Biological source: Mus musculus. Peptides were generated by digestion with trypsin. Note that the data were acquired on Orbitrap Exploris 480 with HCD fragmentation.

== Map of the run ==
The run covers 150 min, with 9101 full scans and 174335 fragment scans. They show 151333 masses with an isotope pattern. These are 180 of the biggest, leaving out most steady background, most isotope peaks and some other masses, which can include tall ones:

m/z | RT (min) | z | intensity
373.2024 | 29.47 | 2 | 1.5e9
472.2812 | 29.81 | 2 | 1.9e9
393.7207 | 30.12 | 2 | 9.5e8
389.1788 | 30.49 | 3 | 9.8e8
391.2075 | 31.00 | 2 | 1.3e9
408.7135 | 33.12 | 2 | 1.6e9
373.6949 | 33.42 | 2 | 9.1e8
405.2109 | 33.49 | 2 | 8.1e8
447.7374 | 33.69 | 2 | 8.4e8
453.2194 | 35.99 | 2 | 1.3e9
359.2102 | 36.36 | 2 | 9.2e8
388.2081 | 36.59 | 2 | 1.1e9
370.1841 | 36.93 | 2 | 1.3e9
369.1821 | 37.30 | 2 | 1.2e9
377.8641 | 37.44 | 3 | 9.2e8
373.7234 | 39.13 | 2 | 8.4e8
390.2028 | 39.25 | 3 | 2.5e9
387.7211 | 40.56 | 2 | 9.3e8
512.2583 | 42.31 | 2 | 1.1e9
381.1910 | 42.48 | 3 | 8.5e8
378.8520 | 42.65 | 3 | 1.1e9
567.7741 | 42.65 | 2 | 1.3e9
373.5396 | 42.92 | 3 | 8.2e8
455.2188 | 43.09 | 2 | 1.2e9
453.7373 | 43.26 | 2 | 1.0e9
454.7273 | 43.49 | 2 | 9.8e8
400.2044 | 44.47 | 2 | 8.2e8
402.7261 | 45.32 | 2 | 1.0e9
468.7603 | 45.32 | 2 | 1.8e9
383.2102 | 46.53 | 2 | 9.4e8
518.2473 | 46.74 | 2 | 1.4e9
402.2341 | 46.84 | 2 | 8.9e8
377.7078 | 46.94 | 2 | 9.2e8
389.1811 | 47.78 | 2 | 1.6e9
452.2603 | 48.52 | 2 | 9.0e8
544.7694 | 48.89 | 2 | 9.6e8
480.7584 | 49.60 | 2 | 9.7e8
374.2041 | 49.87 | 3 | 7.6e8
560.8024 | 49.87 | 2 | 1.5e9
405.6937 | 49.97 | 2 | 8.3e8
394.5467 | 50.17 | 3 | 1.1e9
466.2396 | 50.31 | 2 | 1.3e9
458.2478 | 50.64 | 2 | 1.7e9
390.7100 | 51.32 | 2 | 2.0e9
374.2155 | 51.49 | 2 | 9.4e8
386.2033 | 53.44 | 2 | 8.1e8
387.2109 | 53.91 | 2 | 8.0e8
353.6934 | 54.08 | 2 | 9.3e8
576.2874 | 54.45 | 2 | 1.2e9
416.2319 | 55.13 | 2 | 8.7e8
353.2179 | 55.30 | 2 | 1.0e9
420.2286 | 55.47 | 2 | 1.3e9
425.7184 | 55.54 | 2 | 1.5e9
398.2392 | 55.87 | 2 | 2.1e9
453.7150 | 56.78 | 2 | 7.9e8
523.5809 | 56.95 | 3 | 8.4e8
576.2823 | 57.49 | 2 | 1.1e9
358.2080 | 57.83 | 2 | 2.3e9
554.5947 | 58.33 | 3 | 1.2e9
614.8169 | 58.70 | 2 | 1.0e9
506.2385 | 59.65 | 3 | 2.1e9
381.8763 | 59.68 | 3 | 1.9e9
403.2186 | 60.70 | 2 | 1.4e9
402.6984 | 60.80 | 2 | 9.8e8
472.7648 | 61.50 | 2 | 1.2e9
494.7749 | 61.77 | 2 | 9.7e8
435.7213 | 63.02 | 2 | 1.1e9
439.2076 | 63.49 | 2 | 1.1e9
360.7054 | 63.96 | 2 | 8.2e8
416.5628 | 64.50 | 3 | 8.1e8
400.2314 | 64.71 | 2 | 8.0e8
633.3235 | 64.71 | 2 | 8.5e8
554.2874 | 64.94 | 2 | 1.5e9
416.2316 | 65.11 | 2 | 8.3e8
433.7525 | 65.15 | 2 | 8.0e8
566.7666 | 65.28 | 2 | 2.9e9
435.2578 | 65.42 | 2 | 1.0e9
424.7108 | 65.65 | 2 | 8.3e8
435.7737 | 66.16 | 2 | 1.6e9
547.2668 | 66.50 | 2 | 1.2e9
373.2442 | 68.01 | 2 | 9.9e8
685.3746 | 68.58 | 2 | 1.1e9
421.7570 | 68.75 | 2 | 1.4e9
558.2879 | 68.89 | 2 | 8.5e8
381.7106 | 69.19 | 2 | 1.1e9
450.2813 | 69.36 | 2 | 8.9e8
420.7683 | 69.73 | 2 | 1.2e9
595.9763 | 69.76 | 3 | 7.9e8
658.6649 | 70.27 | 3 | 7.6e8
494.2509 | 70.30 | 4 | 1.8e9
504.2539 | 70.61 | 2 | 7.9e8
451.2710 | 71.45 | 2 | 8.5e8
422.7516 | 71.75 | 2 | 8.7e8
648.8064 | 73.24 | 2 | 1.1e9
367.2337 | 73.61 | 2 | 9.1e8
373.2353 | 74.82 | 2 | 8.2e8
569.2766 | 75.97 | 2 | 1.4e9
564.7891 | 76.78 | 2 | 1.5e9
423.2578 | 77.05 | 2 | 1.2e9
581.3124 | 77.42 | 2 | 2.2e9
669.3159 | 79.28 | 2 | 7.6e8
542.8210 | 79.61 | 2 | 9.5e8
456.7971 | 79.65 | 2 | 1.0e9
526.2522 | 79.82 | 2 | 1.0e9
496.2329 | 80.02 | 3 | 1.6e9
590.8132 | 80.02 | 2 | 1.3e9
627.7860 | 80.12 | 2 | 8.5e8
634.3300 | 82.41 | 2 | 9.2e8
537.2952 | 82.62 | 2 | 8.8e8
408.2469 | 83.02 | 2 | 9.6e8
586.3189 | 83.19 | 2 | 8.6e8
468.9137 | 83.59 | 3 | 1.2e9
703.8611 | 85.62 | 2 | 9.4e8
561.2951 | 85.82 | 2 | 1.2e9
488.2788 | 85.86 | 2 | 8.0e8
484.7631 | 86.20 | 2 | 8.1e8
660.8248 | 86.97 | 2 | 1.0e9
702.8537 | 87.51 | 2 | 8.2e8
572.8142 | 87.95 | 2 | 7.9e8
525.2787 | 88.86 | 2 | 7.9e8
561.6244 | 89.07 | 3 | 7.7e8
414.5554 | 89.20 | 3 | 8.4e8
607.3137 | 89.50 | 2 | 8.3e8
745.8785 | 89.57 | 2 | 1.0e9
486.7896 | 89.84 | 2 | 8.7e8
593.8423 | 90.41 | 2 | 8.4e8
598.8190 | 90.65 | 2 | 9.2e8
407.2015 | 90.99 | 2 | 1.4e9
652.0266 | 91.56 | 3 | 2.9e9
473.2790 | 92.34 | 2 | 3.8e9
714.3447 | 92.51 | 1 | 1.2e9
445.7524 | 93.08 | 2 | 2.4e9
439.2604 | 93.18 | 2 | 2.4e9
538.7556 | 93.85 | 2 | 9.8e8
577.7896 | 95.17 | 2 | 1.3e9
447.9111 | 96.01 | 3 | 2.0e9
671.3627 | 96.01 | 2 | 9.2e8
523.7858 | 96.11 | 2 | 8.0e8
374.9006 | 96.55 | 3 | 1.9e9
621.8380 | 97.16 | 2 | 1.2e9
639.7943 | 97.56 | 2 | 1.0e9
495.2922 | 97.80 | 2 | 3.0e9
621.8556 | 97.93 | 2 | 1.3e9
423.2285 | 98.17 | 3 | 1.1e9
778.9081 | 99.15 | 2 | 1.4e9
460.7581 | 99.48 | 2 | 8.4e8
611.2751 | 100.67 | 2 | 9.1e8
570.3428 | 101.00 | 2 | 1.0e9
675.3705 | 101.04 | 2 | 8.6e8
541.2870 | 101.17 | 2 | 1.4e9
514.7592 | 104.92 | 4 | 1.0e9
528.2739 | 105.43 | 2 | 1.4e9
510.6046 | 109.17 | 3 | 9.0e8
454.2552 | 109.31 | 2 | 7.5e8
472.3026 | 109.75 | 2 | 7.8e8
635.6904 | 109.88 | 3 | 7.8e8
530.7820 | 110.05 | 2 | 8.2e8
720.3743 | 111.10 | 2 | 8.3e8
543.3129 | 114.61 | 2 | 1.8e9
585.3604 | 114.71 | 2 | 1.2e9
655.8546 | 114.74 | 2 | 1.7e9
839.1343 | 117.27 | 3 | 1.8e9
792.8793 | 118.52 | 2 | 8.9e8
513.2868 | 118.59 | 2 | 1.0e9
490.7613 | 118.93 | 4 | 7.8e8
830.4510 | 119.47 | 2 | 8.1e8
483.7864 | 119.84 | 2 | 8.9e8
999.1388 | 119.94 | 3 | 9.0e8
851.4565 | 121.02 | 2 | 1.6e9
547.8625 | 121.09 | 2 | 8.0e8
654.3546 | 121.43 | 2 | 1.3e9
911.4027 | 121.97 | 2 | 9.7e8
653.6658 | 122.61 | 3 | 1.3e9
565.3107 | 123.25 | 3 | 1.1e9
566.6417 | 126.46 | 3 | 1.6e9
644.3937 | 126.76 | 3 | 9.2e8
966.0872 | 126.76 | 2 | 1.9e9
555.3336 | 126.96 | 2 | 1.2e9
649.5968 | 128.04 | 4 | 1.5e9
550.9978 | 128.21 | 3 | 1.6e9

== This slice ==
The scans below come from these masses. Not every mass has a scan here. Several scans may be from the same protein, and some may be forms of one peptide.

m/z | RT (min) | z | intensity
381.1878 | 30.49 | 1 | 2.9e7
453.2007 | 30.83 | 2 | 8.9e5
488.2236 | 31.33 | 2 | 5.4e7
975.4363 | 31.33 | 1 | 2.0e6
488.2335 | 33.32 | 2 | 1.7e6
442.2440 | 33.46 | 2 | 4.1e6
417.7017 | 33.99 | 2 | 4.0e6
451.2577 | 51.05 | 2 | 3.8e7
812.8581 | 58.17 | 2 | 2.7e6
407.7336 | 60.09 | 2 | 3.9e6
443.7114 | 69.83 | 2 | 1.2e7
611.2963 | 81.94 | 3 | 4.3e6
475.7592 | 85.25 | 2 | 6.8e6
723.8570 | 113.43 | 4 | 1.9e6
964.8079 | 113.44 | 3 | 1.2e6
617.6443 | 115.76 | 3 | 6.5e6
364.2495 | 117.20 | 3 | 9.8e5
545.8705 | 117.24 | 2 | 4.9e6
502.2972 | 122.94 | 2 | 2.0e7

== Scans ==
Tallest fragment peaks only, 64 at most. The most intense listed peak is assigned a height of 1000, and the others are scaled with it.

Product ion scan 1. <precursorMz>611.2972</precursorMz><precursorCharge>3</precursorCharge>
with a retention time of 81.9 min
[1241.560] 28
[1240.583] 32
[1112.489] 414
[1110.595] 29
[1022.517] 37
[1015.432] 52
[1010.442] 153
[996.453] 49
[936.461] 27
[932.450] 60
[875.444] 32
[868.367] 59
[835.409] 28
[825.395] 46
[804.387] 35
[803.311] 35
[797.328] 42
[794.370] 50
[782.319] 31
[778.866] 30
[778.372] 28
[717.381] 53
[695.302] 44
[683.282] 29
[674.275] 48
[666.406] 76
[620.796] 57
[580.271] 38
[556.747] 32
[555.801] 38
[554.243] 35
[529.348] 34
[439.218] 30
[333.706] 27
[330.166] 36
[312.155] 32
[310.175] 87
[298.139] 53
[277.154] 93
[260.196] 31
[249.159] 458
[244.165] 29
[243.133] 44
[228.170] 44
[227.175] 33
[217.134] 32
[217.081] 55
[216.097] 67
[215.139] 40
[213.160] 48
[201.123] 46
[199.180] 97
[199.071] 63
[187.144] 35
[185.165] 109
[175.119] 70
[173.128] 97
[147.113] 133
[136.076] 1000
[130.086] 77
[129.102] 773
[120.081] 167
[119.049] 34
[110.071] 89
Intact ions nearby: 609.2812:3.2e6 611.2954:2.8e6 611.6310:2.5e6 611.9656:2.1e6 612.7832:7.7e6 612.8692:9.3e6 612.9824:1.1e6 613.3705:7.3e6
Interpretation: YLESVKPFANEDEYK
Confidence in the match: 99%
Peak identities:
120.081 immonium F
129.102 y1-H2O
130.086 y1-NH3
136.076 immonium Y
147.113 y1
199.071 int. ES-H2O
215.139 int. LE-CO
217.081 int. ES
228.170 int. VK
243.133 int. LE
249.159 a2
277.154 b2
310.175 y2
312.155 int. LES-H2O
330.166 int. LES
439.218 y3
554.243 y4
556.747 y9^2+
620.796 y10^2+
674.275 int. PFANED
683.282 y5
778.372 y13^2+
797.328 y6
868.367 y7
1015.432 y8
1112.489 y9
1240.583 y10

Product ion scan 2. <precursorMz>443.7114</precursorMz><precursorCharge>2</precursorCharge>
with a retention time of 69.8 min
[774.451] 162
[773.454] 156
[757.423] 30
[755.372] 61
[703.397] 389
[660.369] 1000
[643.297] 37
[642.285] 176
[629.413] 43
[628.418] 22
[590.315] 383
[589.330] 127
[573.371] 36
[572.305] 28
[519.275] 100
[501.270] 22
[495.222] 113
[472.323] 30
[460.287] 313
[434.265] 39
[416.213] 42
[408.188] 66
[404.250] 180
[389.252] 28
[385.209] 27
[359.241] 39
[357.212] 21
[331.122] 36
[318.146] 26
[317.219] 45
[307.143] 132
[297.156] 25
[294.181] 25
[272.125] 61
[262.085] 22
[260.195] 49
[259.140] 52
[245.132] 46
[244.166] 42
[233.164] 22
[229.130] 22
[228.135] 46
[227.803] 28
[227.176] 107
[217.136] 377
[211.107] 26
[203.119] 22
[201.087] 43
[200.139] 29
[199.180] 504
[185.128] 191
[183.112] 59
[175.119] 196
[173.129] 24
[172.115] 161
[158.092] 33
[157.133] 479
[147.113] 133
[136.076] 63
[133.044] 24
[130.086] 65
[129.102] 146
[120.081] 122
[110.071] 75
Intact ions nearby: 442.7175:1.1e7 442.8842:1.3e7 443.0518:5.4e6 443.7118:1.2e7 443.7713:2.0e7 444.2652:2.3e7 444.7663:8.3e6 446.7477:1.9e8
Interpretation: MLFSTC[Carbamidomethyl]K
Confidence in the match: 99%
Peak identities:
120.081 immonium F
129.102 y1-H2O
130.086 y1-NH3
133.044 immonium C(cam)
147.113 y1
217.136 a2
245.132 b2
307.143 y2
408.188 y3
495.222 y4
642.285 y5
755.372 y6
Probably co-isolated: IIAEALTR (2+, m/z 443.77): y1 175.119, b2 227.176, y3 389.252, y4 460.287, y5 589.330, y6 660.369, y7 773.454

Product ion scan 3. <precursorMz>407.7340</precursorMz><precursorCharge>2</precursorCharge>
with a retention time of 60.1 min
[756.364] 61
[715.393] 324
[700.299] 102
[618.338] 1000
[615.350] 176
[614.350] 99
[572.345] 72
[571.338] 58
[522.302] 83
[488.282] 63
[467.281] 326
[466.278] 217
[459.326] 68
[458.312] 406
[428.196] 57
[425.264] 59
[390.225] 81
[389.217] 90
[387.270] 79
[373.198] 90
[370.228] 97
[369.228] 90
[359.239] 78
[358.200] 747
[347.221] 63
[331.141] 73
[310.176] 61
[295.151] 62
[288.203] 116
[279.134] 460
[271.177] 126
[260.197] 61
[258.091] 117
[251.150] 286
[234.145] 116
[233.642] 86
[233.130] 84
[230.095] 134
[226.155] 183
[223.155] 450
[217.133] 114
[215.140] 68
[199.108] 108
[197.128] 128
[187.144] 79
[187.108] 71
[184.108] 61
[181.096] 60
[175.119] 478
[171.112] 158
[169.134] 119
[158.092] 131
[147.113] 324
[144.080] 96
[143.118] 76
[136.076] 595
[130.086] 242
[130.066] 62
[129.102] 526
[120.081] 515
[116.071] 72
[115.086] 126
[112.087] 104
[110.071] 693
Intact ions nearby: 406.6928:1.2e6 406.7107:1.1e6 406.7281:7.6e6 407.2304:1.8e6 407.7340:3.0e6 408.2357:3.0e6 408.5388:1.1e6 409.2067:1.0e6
Interpretation: VPC[Carbamidomethyl]AVLR
Confidence in the match: 99%
Peak identities:
112.087 immonium R-NH3
158.092 y1-NH3
169.134 a2
175.119 y1
197.128 b2
271.177 y2-NH3
288.203 y2
331.141 int. C[Carbamidomethyl]AV
358.200 y6^2+
387.270 y3
428.196 b4
458.312 y4
618.338 y5
715.393 y6

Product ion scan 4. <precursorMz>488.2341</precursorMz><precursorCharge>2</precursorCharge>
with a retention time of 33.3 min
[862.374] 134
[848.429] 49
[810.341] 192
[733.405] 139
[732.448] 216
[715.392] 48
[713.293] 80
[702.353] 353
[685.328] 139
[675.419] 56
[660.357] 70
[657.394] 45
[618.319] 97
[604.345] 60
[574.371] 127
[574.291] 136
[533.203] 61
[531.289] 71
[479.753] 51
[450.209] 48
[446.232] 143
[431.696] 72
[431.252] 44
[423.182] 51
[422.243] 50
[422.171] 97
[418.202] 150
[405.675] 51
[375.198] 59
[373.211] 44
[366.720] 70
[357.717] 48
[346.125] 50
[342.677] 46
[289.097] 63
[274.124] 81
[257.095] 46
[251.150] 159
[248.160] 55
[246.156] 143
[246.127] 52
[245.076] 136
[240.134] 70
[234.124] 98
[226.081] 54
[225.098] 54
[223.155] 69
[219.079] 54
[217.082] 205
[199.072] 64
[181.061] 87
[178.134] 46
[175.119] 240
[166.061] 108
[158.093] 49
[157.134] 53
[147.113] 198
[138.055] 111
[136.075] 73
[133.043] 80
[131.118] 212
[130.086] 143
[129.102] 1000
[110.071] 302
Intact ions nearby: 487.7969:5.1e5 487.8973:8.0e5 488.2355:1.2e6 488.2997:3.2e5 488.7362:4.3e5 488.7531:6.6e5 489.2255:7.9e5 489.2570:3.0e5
Interpretation: LC[Carbamidomethyl]QQAEAR
Confidence in the match: 90%
Peak identities:
133.043 immonium C(cam)
158.093 y1-NH3
175.119 y1
246.127 a2
246.156 y2
274.124 b2
342.677 y6-H2O^2+
375.198 y3
423.182 y7-NH3^2+
431.696 y7^2+
446.232 y4
574.291 y5
685.328 y6-NH3
702.353 y6
713.293 b6-NH3
862.374 y7

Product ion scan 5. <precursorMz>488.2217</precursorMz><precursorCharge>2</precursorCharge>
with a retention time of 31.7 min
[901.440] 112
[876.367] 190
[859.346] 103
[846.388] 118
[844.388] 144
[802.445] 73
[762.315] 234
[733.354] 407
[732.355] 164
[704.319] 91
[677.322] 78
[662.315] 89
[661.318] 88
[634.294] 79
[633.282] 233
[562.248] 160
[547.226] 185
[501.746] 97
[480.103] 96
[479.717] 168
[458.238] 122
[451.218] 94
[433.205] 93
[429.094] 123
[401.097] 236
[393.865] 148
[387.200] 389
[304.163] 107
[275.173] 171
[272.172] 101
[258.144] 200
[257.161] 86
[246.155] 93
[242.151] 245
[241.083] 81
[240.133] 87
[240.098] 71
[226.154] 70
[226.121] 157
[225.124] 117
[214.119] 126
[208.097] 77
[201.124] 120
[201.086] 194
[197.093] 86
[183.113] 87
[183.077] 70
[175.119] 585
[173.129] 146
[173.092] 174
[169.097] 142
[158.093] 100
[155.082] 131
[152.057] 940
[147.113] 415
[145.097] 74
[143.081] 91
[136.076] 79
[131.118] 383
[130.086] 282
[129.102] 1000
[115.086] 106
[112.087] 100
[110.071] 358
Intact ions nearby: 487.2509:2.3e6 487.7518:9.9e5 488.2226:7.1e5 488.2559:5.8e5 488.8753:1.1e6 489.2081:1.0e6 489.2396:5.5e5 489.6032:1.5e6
Interpretation: VNEAEEER
Confidence in the match: 99%
Peak identities:
112.087 immonium R-NH3
158.093 y1-NH3
175.119 y1
197.093 b2-NH3
214.119 b2
304.163 y2
433.205 y3
479.717 parent-NH3^2+
562.248 y4
633.282 y5
762.315 y6
859.346 y7-NH3
876.367 y7

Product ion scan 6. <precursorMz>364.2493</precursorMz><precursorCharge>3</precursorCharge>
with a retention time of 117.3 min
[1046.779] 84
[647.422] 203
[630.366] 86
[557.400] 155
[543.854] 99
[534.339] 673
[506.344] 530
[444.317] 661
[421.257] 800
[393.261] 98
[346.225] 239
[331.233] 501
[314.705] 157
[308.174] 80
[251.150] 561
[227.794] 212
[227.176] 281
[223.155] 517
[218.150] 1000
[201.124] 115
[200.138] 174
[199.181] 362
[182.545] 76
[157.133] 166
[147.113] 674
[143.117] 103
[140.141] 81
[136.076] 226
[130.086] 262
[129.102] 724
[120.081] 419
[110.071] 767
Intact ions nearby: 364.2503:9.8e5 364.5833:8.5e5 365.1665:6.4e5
Interpretation: HLLGLLLIAK
Confidence in the match: 99%
Peak identities:
110.071 immonium H
129.102 y1-H2O
130.086 y1-NH3
147.113 y1
199.181 int. LL-CO
200.138 y2-H2O
201.124 y2-NH3
218.150 y2
223.155 a2
227.176 int. LL
251.150 b2
331.233 y3
346.225 b3-H2O
393.261 a4
421.257 b4
444.317 y4
506.344 a5
534.339 b5
557.400 y5
647.422 b6

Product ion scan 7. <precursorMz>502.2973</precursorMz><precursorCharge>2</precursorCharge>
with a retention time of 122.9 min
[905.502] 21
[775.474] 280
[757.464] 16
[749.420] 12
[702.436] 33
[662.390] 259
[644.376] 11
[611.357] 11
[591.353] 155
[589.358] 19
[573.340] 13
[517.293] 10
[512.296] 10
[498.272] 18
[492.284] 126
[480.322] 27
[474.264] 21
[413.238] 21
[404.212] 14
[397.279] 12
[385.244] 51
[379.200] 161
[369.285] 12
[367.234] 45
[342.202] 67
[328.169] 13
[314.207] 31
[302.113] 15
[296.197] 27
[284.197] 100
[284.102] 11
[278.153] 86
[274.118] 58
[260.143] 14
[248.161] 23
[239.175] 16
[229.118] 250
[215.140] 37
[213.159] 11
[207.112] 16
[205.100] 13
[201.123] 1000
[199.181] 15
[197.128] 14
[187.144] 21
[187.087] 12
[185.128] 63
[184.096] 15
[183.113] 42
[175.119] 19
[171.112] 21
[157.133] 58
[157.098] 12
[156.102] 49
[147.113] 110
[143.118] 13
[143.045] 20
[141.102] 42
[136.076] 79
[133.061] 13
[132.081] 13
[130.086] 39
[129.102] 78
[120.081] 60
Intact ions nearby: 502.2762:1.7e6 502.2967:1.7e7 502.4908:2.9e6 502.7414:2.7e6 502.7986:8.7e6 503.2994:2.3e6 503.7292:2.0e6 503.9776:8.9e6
Interpretation: DILAVLTMK
Confidence in the match: 99%
Peak identities:
129.102 y1-H2O
130.086 y1-NH3
143.118 int. AV-CO
147.113 y1
157.133 int. LA-CO
171.112 int. AV
185.128 int. LA
187.144 int. LT-CO
197.128 int. LT-H2O
201.123 a2
213.159 int. VL
215.140 int. LT
229.118 b2
260.143 y2-H2O
278.153 y2
284.197 int. LAV
314.207 a3
342.202 b3
379.200 y3
385.244 a4
397.279 int. ILAV
413.238 b4
492.284 y4
573.340 y5-H2O
591.353 y5
644.376 y6-H2O
662.390 y6
757.464 y7-H2O
775.474 y7

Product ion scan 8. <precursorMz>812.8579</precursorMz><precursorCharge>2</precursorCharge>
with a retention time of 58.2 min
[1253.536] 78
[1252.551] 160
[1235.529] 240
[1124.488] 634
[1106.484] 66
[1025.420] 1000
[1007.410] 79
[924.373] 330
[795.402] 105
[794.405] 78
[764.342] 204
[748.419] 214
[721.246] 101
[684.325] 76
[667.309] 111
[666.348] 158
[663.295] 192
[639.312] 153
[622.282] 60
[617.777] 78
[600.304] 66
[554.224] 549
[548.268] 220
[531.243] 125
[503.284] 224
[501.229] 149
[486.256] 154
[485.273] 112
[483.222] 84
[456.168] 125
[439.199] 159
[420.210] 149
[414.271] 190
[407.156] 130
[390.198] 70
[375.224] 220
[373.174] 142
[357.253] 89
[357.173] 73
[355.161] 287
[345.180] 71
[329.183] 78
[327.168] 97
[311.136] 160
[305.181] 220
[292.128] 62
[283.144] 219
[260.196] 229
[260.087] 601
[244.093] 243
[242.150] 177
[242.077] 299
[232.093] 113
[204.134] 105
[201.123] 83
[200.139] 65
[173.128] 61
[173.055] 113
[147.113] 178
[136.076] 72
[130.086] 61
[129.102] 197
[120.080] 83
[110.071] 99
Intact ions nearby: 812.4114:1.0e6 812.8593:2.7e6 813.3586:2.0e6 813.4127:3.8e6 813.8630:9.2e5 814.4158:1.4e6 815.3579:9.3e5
Interpretation: DGSLQVTC[Carbamidomethyl]TDQDTGK
Confidence in the match: 99%
Peak identities:
129.102 y1-H2O
130.086 y1-NH3
147.113 y1
173.055 b2
173.128 int. SL-CO
201.123 int. SL
204.134 y2
232.093 a3
242.077 b3-H2O
242.150 int. LQ
244.093 int. DQ
260.087 b3
305.181 y3
329.183 int. SLQ
355.161 b4-H2O
373.174 b4
420.210 y4
483.222 b5-H2O
501.229 b5
531.243 y5-NH3
548.268 y5
600.304 b6
617.777 y11-H2O^2+
663.295 y6
684.325 b7-NH3
764.342 y7
924.373 y8
1007.410 y9-H2O
1025.420 y9
1106.484 y10-H2O
1124.488 y10
1235.529 y11-NH3
1252.551 y11

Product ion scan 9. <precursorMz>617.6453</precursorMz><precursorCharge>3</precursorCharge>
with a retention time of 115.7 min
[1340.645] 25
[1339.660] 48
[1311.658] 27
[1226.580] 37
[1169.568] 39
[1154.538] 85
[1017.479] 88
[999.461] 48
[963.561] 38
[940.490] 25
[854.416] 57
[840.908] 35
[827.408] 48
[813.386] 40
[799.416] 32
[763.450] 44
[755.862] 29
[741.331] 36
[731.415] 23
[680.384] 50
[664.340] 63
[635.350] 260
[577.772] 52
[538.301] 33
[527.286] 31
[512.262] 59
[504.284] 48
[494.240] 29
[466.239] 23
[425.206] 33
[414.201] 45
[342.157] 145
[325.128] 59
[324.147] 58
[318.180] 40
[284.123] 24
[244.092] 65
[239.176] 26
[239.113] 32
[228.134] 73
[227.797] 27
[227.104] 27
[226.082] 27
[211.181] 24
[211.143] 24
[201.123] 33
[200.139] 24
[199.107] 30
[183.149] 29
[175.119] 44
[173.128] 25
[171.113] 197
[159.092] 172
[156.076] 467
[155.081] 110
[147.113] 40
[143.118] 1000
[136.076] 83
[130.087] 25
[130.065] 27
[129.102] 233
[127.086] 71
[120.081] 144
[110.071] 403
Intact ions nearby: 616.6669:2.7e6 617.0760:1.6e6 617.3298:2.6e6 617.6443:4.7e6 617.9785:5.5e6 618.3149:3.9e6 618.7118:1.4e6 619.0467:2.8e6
Interpretation: GIGIENIHYLNDGLWH
Confidence in the match: 99%
Peak identities:
110.071 immonium H
136.076 immonium Y
143.118 a2
156.076 y1
159.092 immonium W
171.113 b2
200.139 a3
226.082 int. EN-H2O
228.134 b3
244.092 int. EN
324.147 y2-H2O
342.157 y2
414.201 int. GIEN
512.262 y4
577.772 y9^2+
741.331 y6
755.862 y12^2+
840.908 y14^2+
854.416 y7
999.461 y8-H2O
1017.479 y8
1154.538 y9
1339.660 b12

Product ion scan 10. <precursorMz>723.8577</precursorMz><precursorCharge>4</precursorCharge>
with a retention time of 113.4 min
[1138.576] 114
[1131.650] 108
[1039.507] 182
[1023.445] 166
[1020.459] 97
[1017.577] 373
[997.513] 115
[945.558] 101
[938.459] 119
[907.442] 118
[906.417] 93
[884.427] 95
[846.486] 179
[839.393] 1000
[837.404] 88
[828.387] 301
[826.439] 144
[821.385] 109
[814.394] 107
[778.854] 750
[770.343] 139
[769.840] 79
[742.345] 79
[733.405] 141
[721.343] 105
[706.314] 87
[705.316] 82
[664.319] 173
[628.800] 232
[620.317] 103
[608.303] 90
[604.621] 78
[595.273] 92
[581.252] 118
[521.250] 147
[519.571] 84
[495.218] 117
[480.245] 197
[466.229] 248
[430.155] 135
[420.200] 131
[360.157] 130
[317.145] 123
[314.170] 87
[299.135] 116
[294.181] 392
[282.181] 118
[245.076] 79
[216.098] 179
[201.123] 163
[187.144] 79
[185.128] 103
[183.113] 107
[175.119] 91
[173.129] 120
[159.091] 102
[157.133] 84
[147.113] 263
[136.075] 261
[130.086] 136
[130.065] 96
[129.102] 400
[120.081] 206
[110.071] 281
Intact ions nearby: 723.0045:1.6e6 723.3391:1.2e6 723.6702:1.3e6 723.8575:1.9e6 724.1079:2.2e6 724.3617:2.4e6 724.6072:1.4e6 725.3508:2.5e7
Interpretation: MKETAHSVLGSDANDVVVTVPFDFGEK
Confidence in the match: 99%
Peak identities:
110.071 immonium H
120.081 immonium F
129.102 y1-H2O
130.086 y1-NH3
147.113 y1
173.129 int. VT-CO
183.113 int. VT-H2O
201.123 int. VT
314.170 int. DVV
360.157 int. PFD
420.200 y7^2+
480.245 y4
519.571 b15^3+
595.273 y5
628.800 b12^2+
664.319 b13^2+
721.343 b14^2+
742.345 y6
770.343 b15-NH3^2+
778.854 b15^2+
821.385 y7-H2O
828.387 b16^2+
839.393 y7
884.427 b8
938.459 y8
997.513 b9
1039.507 y9
1138.576 y10

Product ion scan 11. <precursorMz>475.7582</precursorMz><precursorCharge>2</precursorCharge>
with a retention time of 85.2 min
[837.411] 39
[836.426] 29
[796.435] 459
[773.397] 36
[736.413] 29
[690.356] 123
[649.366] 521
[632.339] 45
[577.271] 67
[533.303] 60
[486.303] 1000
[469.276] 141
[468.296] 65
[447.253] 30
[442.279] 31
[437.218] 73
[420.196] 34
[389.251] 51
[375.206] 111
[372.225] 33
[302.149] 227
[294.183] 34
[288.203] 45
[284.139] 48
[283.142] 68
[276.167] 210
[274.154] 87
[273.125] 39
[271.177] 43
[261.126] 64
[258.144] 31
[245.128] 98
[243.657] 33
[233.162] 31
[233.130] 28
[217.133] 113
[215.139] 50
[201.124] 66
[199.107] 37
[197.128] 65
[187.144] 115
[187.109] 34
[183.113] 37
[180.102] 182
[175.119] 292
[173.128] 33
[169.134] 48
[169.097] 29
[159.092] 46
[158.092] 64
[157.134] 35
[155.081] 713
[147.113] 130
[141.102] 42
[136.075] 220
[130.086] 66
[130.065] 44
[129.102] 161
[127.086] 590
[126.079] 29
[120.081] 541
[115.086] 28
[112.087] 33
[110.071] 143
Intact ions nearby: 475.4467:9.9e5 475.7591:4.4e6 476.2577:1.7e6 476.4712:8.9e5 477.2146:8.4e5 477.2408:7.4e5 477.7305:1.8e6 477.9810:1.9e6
Interpretation: GPFYPTLR
Confidence in the match: 99%
Peak identities:
112.087 immonium R-NH3
120.081 immonium F
127.086 a2
136.075 immonium Y
155.081 b2
158.092 y1-NH3
175.119 y1
187.144 int. TL-CO
197.128 int. TL-H2O
199.107 int. PT
215.139 int. TL
217.133 int. PF-CO
243.657 y4^2+
245.128 int. PF
271.177 y2-NH3
274.154 a3
284.139 b3-H2O
288.203 y2
302.149 b3
372.225 y3-NH3
389.251 y3
468.296 y4-H2O
469.276 y4-NH3
486.303 y4
632.339 y5-NH3
649.366 y5
796.435 y6

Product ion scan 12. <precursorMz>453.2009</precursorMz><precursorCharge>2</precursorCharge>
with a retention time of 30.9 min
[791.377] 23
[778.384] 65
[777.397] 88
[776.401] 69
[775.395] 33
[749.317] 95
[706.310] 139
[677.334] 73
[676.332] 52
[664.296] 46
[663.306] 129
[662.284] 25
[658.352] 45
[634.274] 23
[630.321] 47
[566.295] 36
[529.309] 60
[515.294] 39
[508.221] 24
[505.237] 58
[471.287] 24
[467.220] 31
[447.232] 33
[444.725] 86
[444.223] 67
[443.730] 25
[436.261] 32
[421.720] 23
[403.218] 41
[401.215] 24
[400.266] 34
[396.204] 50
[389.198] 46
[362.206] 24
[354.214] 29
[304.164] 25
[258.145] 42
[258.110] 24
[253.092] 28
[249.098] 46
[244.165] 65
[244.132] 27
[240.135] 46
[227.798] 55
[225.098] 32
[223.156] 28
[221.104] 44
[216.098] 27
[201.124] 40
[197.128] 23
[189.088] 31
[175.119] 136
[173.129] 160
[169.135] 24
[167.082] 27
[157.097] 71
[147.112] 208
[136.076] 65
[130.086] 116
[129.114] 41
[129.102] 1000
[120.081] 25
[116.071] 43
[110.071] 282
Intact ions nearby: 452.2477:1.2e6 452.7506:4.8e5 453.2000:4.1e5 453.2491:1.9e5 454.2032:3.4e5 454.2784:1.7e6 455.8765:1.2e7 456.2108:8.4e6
Interpretation: GVDESGADR
Confidence in the match: 95%
Peak identities:
129.102 a2
129.114 immonium R
157.097 b2
175.119 y1
216.098 int. SGA
244.132 a3
505.237 y5
634.274 y6

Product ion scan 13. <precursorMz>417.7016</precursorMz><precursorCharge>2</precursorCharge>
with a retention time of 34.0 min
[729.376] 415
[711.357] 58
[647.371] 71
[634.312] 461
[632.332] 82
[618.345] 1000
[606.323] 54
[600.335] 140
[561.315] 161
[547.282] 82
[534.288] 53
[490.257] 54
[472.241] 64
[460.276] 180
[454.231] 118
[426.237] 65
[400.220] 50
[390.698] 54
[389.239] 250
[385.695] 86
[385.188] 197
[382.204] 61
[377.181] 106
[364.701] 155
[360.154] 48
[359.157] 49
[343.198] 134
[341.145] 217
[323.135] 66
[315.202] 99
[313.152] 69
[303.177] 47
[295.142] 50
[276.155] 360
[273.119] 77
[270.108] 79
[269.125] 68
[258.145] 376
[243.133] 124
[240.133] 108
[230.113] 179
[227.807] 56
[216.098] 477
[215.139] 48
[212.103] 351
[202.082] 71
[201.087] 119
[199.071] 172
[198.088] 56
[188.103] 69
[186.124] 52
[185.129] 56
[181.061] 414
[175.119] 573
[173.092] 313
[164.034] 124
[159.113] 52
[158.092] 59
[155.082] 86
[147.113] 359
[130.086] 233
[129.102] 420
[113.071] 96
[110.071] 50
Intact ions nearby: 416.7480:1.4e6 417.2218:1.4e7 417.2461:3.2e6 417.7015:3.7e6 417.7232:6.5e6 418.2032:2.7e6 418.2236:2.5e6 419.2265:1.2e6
Interpretation: AESGLSDR
Confidence in the match: 98%
Peak identities:
158.092 y1-NH3
173.092 a2
175.119 y1
201.087 b2
270.108 b3-H2O
273.119 y2-NH3
360.154 y3-NH3
377.181 y3
490.257 y4
547.282 y5
634.312 y6

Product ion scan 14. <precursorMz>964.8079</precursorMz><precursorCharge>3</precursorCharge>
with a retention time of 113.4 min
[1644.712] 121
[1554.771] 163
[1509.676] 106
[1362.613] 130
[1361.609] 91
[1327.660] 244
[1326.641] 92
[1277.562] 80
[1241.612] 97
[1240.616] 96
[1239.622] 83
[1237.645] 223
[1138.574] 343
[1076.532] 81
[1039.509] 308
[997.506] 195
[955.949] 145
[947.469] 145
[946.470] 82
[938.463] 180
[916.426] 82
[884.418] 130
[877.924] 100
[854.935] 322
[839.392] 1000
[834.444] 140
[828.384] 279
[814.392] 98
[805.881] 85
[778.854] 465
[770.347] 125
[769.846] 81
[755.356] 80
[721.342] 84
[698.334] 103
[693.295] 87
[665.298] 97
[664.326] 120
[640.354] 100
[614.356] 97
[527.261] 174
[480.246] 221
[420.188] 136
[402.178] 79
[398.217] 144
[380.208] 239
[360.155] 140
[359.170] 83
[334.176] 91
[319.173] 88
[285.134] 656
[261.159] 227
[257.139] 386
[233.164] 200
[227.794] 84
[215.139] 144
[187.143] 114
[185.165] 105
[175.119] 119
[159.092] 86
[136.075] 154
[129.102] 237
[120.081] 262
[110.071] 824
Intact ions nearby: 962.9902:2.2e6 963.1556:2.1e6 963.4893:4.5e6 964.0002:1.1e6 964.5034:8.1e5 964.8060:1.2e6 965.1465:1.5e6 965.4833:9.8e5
The same neutral mass as scan 10, at another charge and at about the same time. The peaks in common include that scan's b14^2+, b15^2+, b16^2+, y4, y7, y8, y9 and y10.
Interpretation: MKETAHSVLGSDANDVVVTVPFDFGEK
Confidence in the match: 90%
Peak identities:
110.071 immonium H
120.081 immonium F
129.102 y1-H2O
360.155 int. PFD
480.246 y4
664.326 b13^2+
698.334 b6
721.342 b14^2+
769.846 b15-H2O^2+
770.347 b15-NH3^2+
778.854 b15^2+
828.384 b16^2+
839.392 y7
877.924 b17^2+
884.418 b8
938.463 y8
997.506 b9
1039.509 y9
1138.574 y10
1237.645 y11

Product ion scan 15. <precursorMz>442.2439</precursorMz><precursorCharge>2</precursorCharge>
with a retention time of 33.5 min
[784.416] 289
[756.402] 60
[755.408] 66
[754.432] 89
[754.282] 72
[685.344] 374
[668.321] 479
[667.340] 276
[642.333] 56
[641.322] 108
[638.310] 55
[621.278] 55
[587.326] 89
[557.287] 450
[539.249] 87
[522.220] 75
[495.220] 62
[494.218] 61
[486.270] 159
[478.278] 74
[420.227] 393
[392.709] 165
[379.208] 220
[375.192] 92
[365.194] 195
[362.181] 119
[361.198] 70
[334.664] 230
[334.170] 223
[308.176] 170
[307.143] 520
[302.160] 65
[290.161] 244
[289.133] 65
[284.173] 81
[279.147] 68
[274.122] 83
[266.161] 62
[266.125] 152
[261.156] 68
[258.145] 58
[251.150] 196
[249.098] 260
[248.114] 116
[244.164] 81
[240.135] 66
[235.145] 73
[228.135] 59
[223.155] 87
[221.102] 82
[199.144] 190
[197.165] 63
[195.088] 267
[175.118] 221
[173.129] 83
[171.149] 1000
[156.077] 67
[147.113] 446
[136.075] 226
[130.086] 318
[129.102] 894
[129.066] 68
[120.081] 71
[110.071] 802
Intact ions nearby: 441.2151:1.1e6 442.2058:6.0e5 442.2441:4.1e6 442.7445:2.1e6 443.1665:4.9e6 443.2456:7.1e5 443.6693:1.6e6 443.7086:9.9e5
Interpretation: VVQHLC[Carbamidomethyl]K
Confidence in the match: 99%
Peak identities:
110.071 immonium H
129.102 y1-H2O
130.086 y1-NH3
147.113 y1
171.149 a2
199.144 b2
223.155 int. HL-CO
228.135 int. VQ
251.150 int. HL
266.125 int. QH
274.122 int. LC[Carbamidomethyl]
279.147 y4^2+
289.133 y2-H2O
307.143 y2
334.664 y5-NH3^2+
365.194 int. VQH
379.208 int. QHL
392.709 y6^2+
420.227 y3
478.278 int. VQHL
557.287 y4
668.321 y5-NH3
685.344 y5
784.416 y6

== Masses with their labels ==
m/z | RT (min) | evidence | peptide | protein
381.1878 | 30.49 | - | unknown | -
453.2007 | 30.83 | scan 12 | GVDESGADR | Hspa14
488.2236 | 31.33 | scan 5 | VNEAEEER | Sh3bp5l
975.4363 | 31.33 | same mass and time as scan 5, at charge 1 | VNEAEEER | Sh3bp5l
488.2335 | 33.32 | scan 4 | LC[Carbamidomethyl]QQAEAR | Sh3bp5l
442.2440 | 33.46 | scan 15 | VVQHLC[Carbamidomethyl]K | Them6
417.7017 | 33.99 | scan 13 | AESGLSDR | Them6
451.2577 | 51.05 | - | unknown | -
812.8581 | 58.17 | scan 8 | DGSLQVTC[Carbamidomethyl]TDQDTGK | Hspa14
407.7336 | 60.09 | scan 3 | VPC[Carbamidomethyl]AVLR | Them6
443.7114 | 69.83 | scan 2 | MLFSTC[Carbamidomethyl]K | Crot
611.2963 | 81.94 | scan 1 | YLESVKPFANEDEYK | Crot
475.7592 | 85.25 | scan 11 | GPFYPTLR | Mcts1 (or a close relative)
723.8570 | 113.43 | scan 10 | MKETAHSVLGSDANDVVVTVPFDFGEK | Hspa14
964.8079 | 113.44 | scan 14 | MKETAHSVLGSDANDVVVTVPFDFGEK | Hspa14
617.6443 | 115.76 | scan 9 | GIGIENIHYLNDGLWH | Mcts1 (or a close relative)
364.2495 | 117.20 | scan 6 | HLLGLLLIAK | Crot
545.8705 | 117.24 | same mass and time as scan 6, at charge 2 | HLLGLLLIAK | Crot
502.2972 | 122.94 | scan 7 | DILAVLTMK | Hspa14

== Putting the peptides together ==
- Scans 1, 2 and 6: 3 peptides of Peroxisomal carnitine O-octanoyltransferase (Crot, Q9DC50). These scans cover residues 35-49, 161-167 and 506-515 of its 612 residues.
- Scans 3, 13 and 15: 3 peptides of Protein THEM6 (Them6, Q80ZW2). These scans cover residues 27-33, 163-169 and 197-204 of its 207 residues.
- Scans 4 and 5: 2 peptides of SH3 domain-binding protein 5-like (Sh3bp5l, Q99LH9). These scans cover residues 180-187 and 200-207 of its 392 residues.
- Scans 7, 8, 10, 12 and 14: 4 peptides of Heat shock 70 kDa protein 14 (Hspa14, Q99M31). These scans cover residues 124-150, 403-411, 475-483 and 485-499 of its 509 residues.
- Scans 9 and 11: 2 peptides of Malignant T-cell-amplified sequence 1 (Mcts1, Q9DB27). These scans cover residues 76-83 and 161-176 of its 181 residues. Each could also come from a close relative.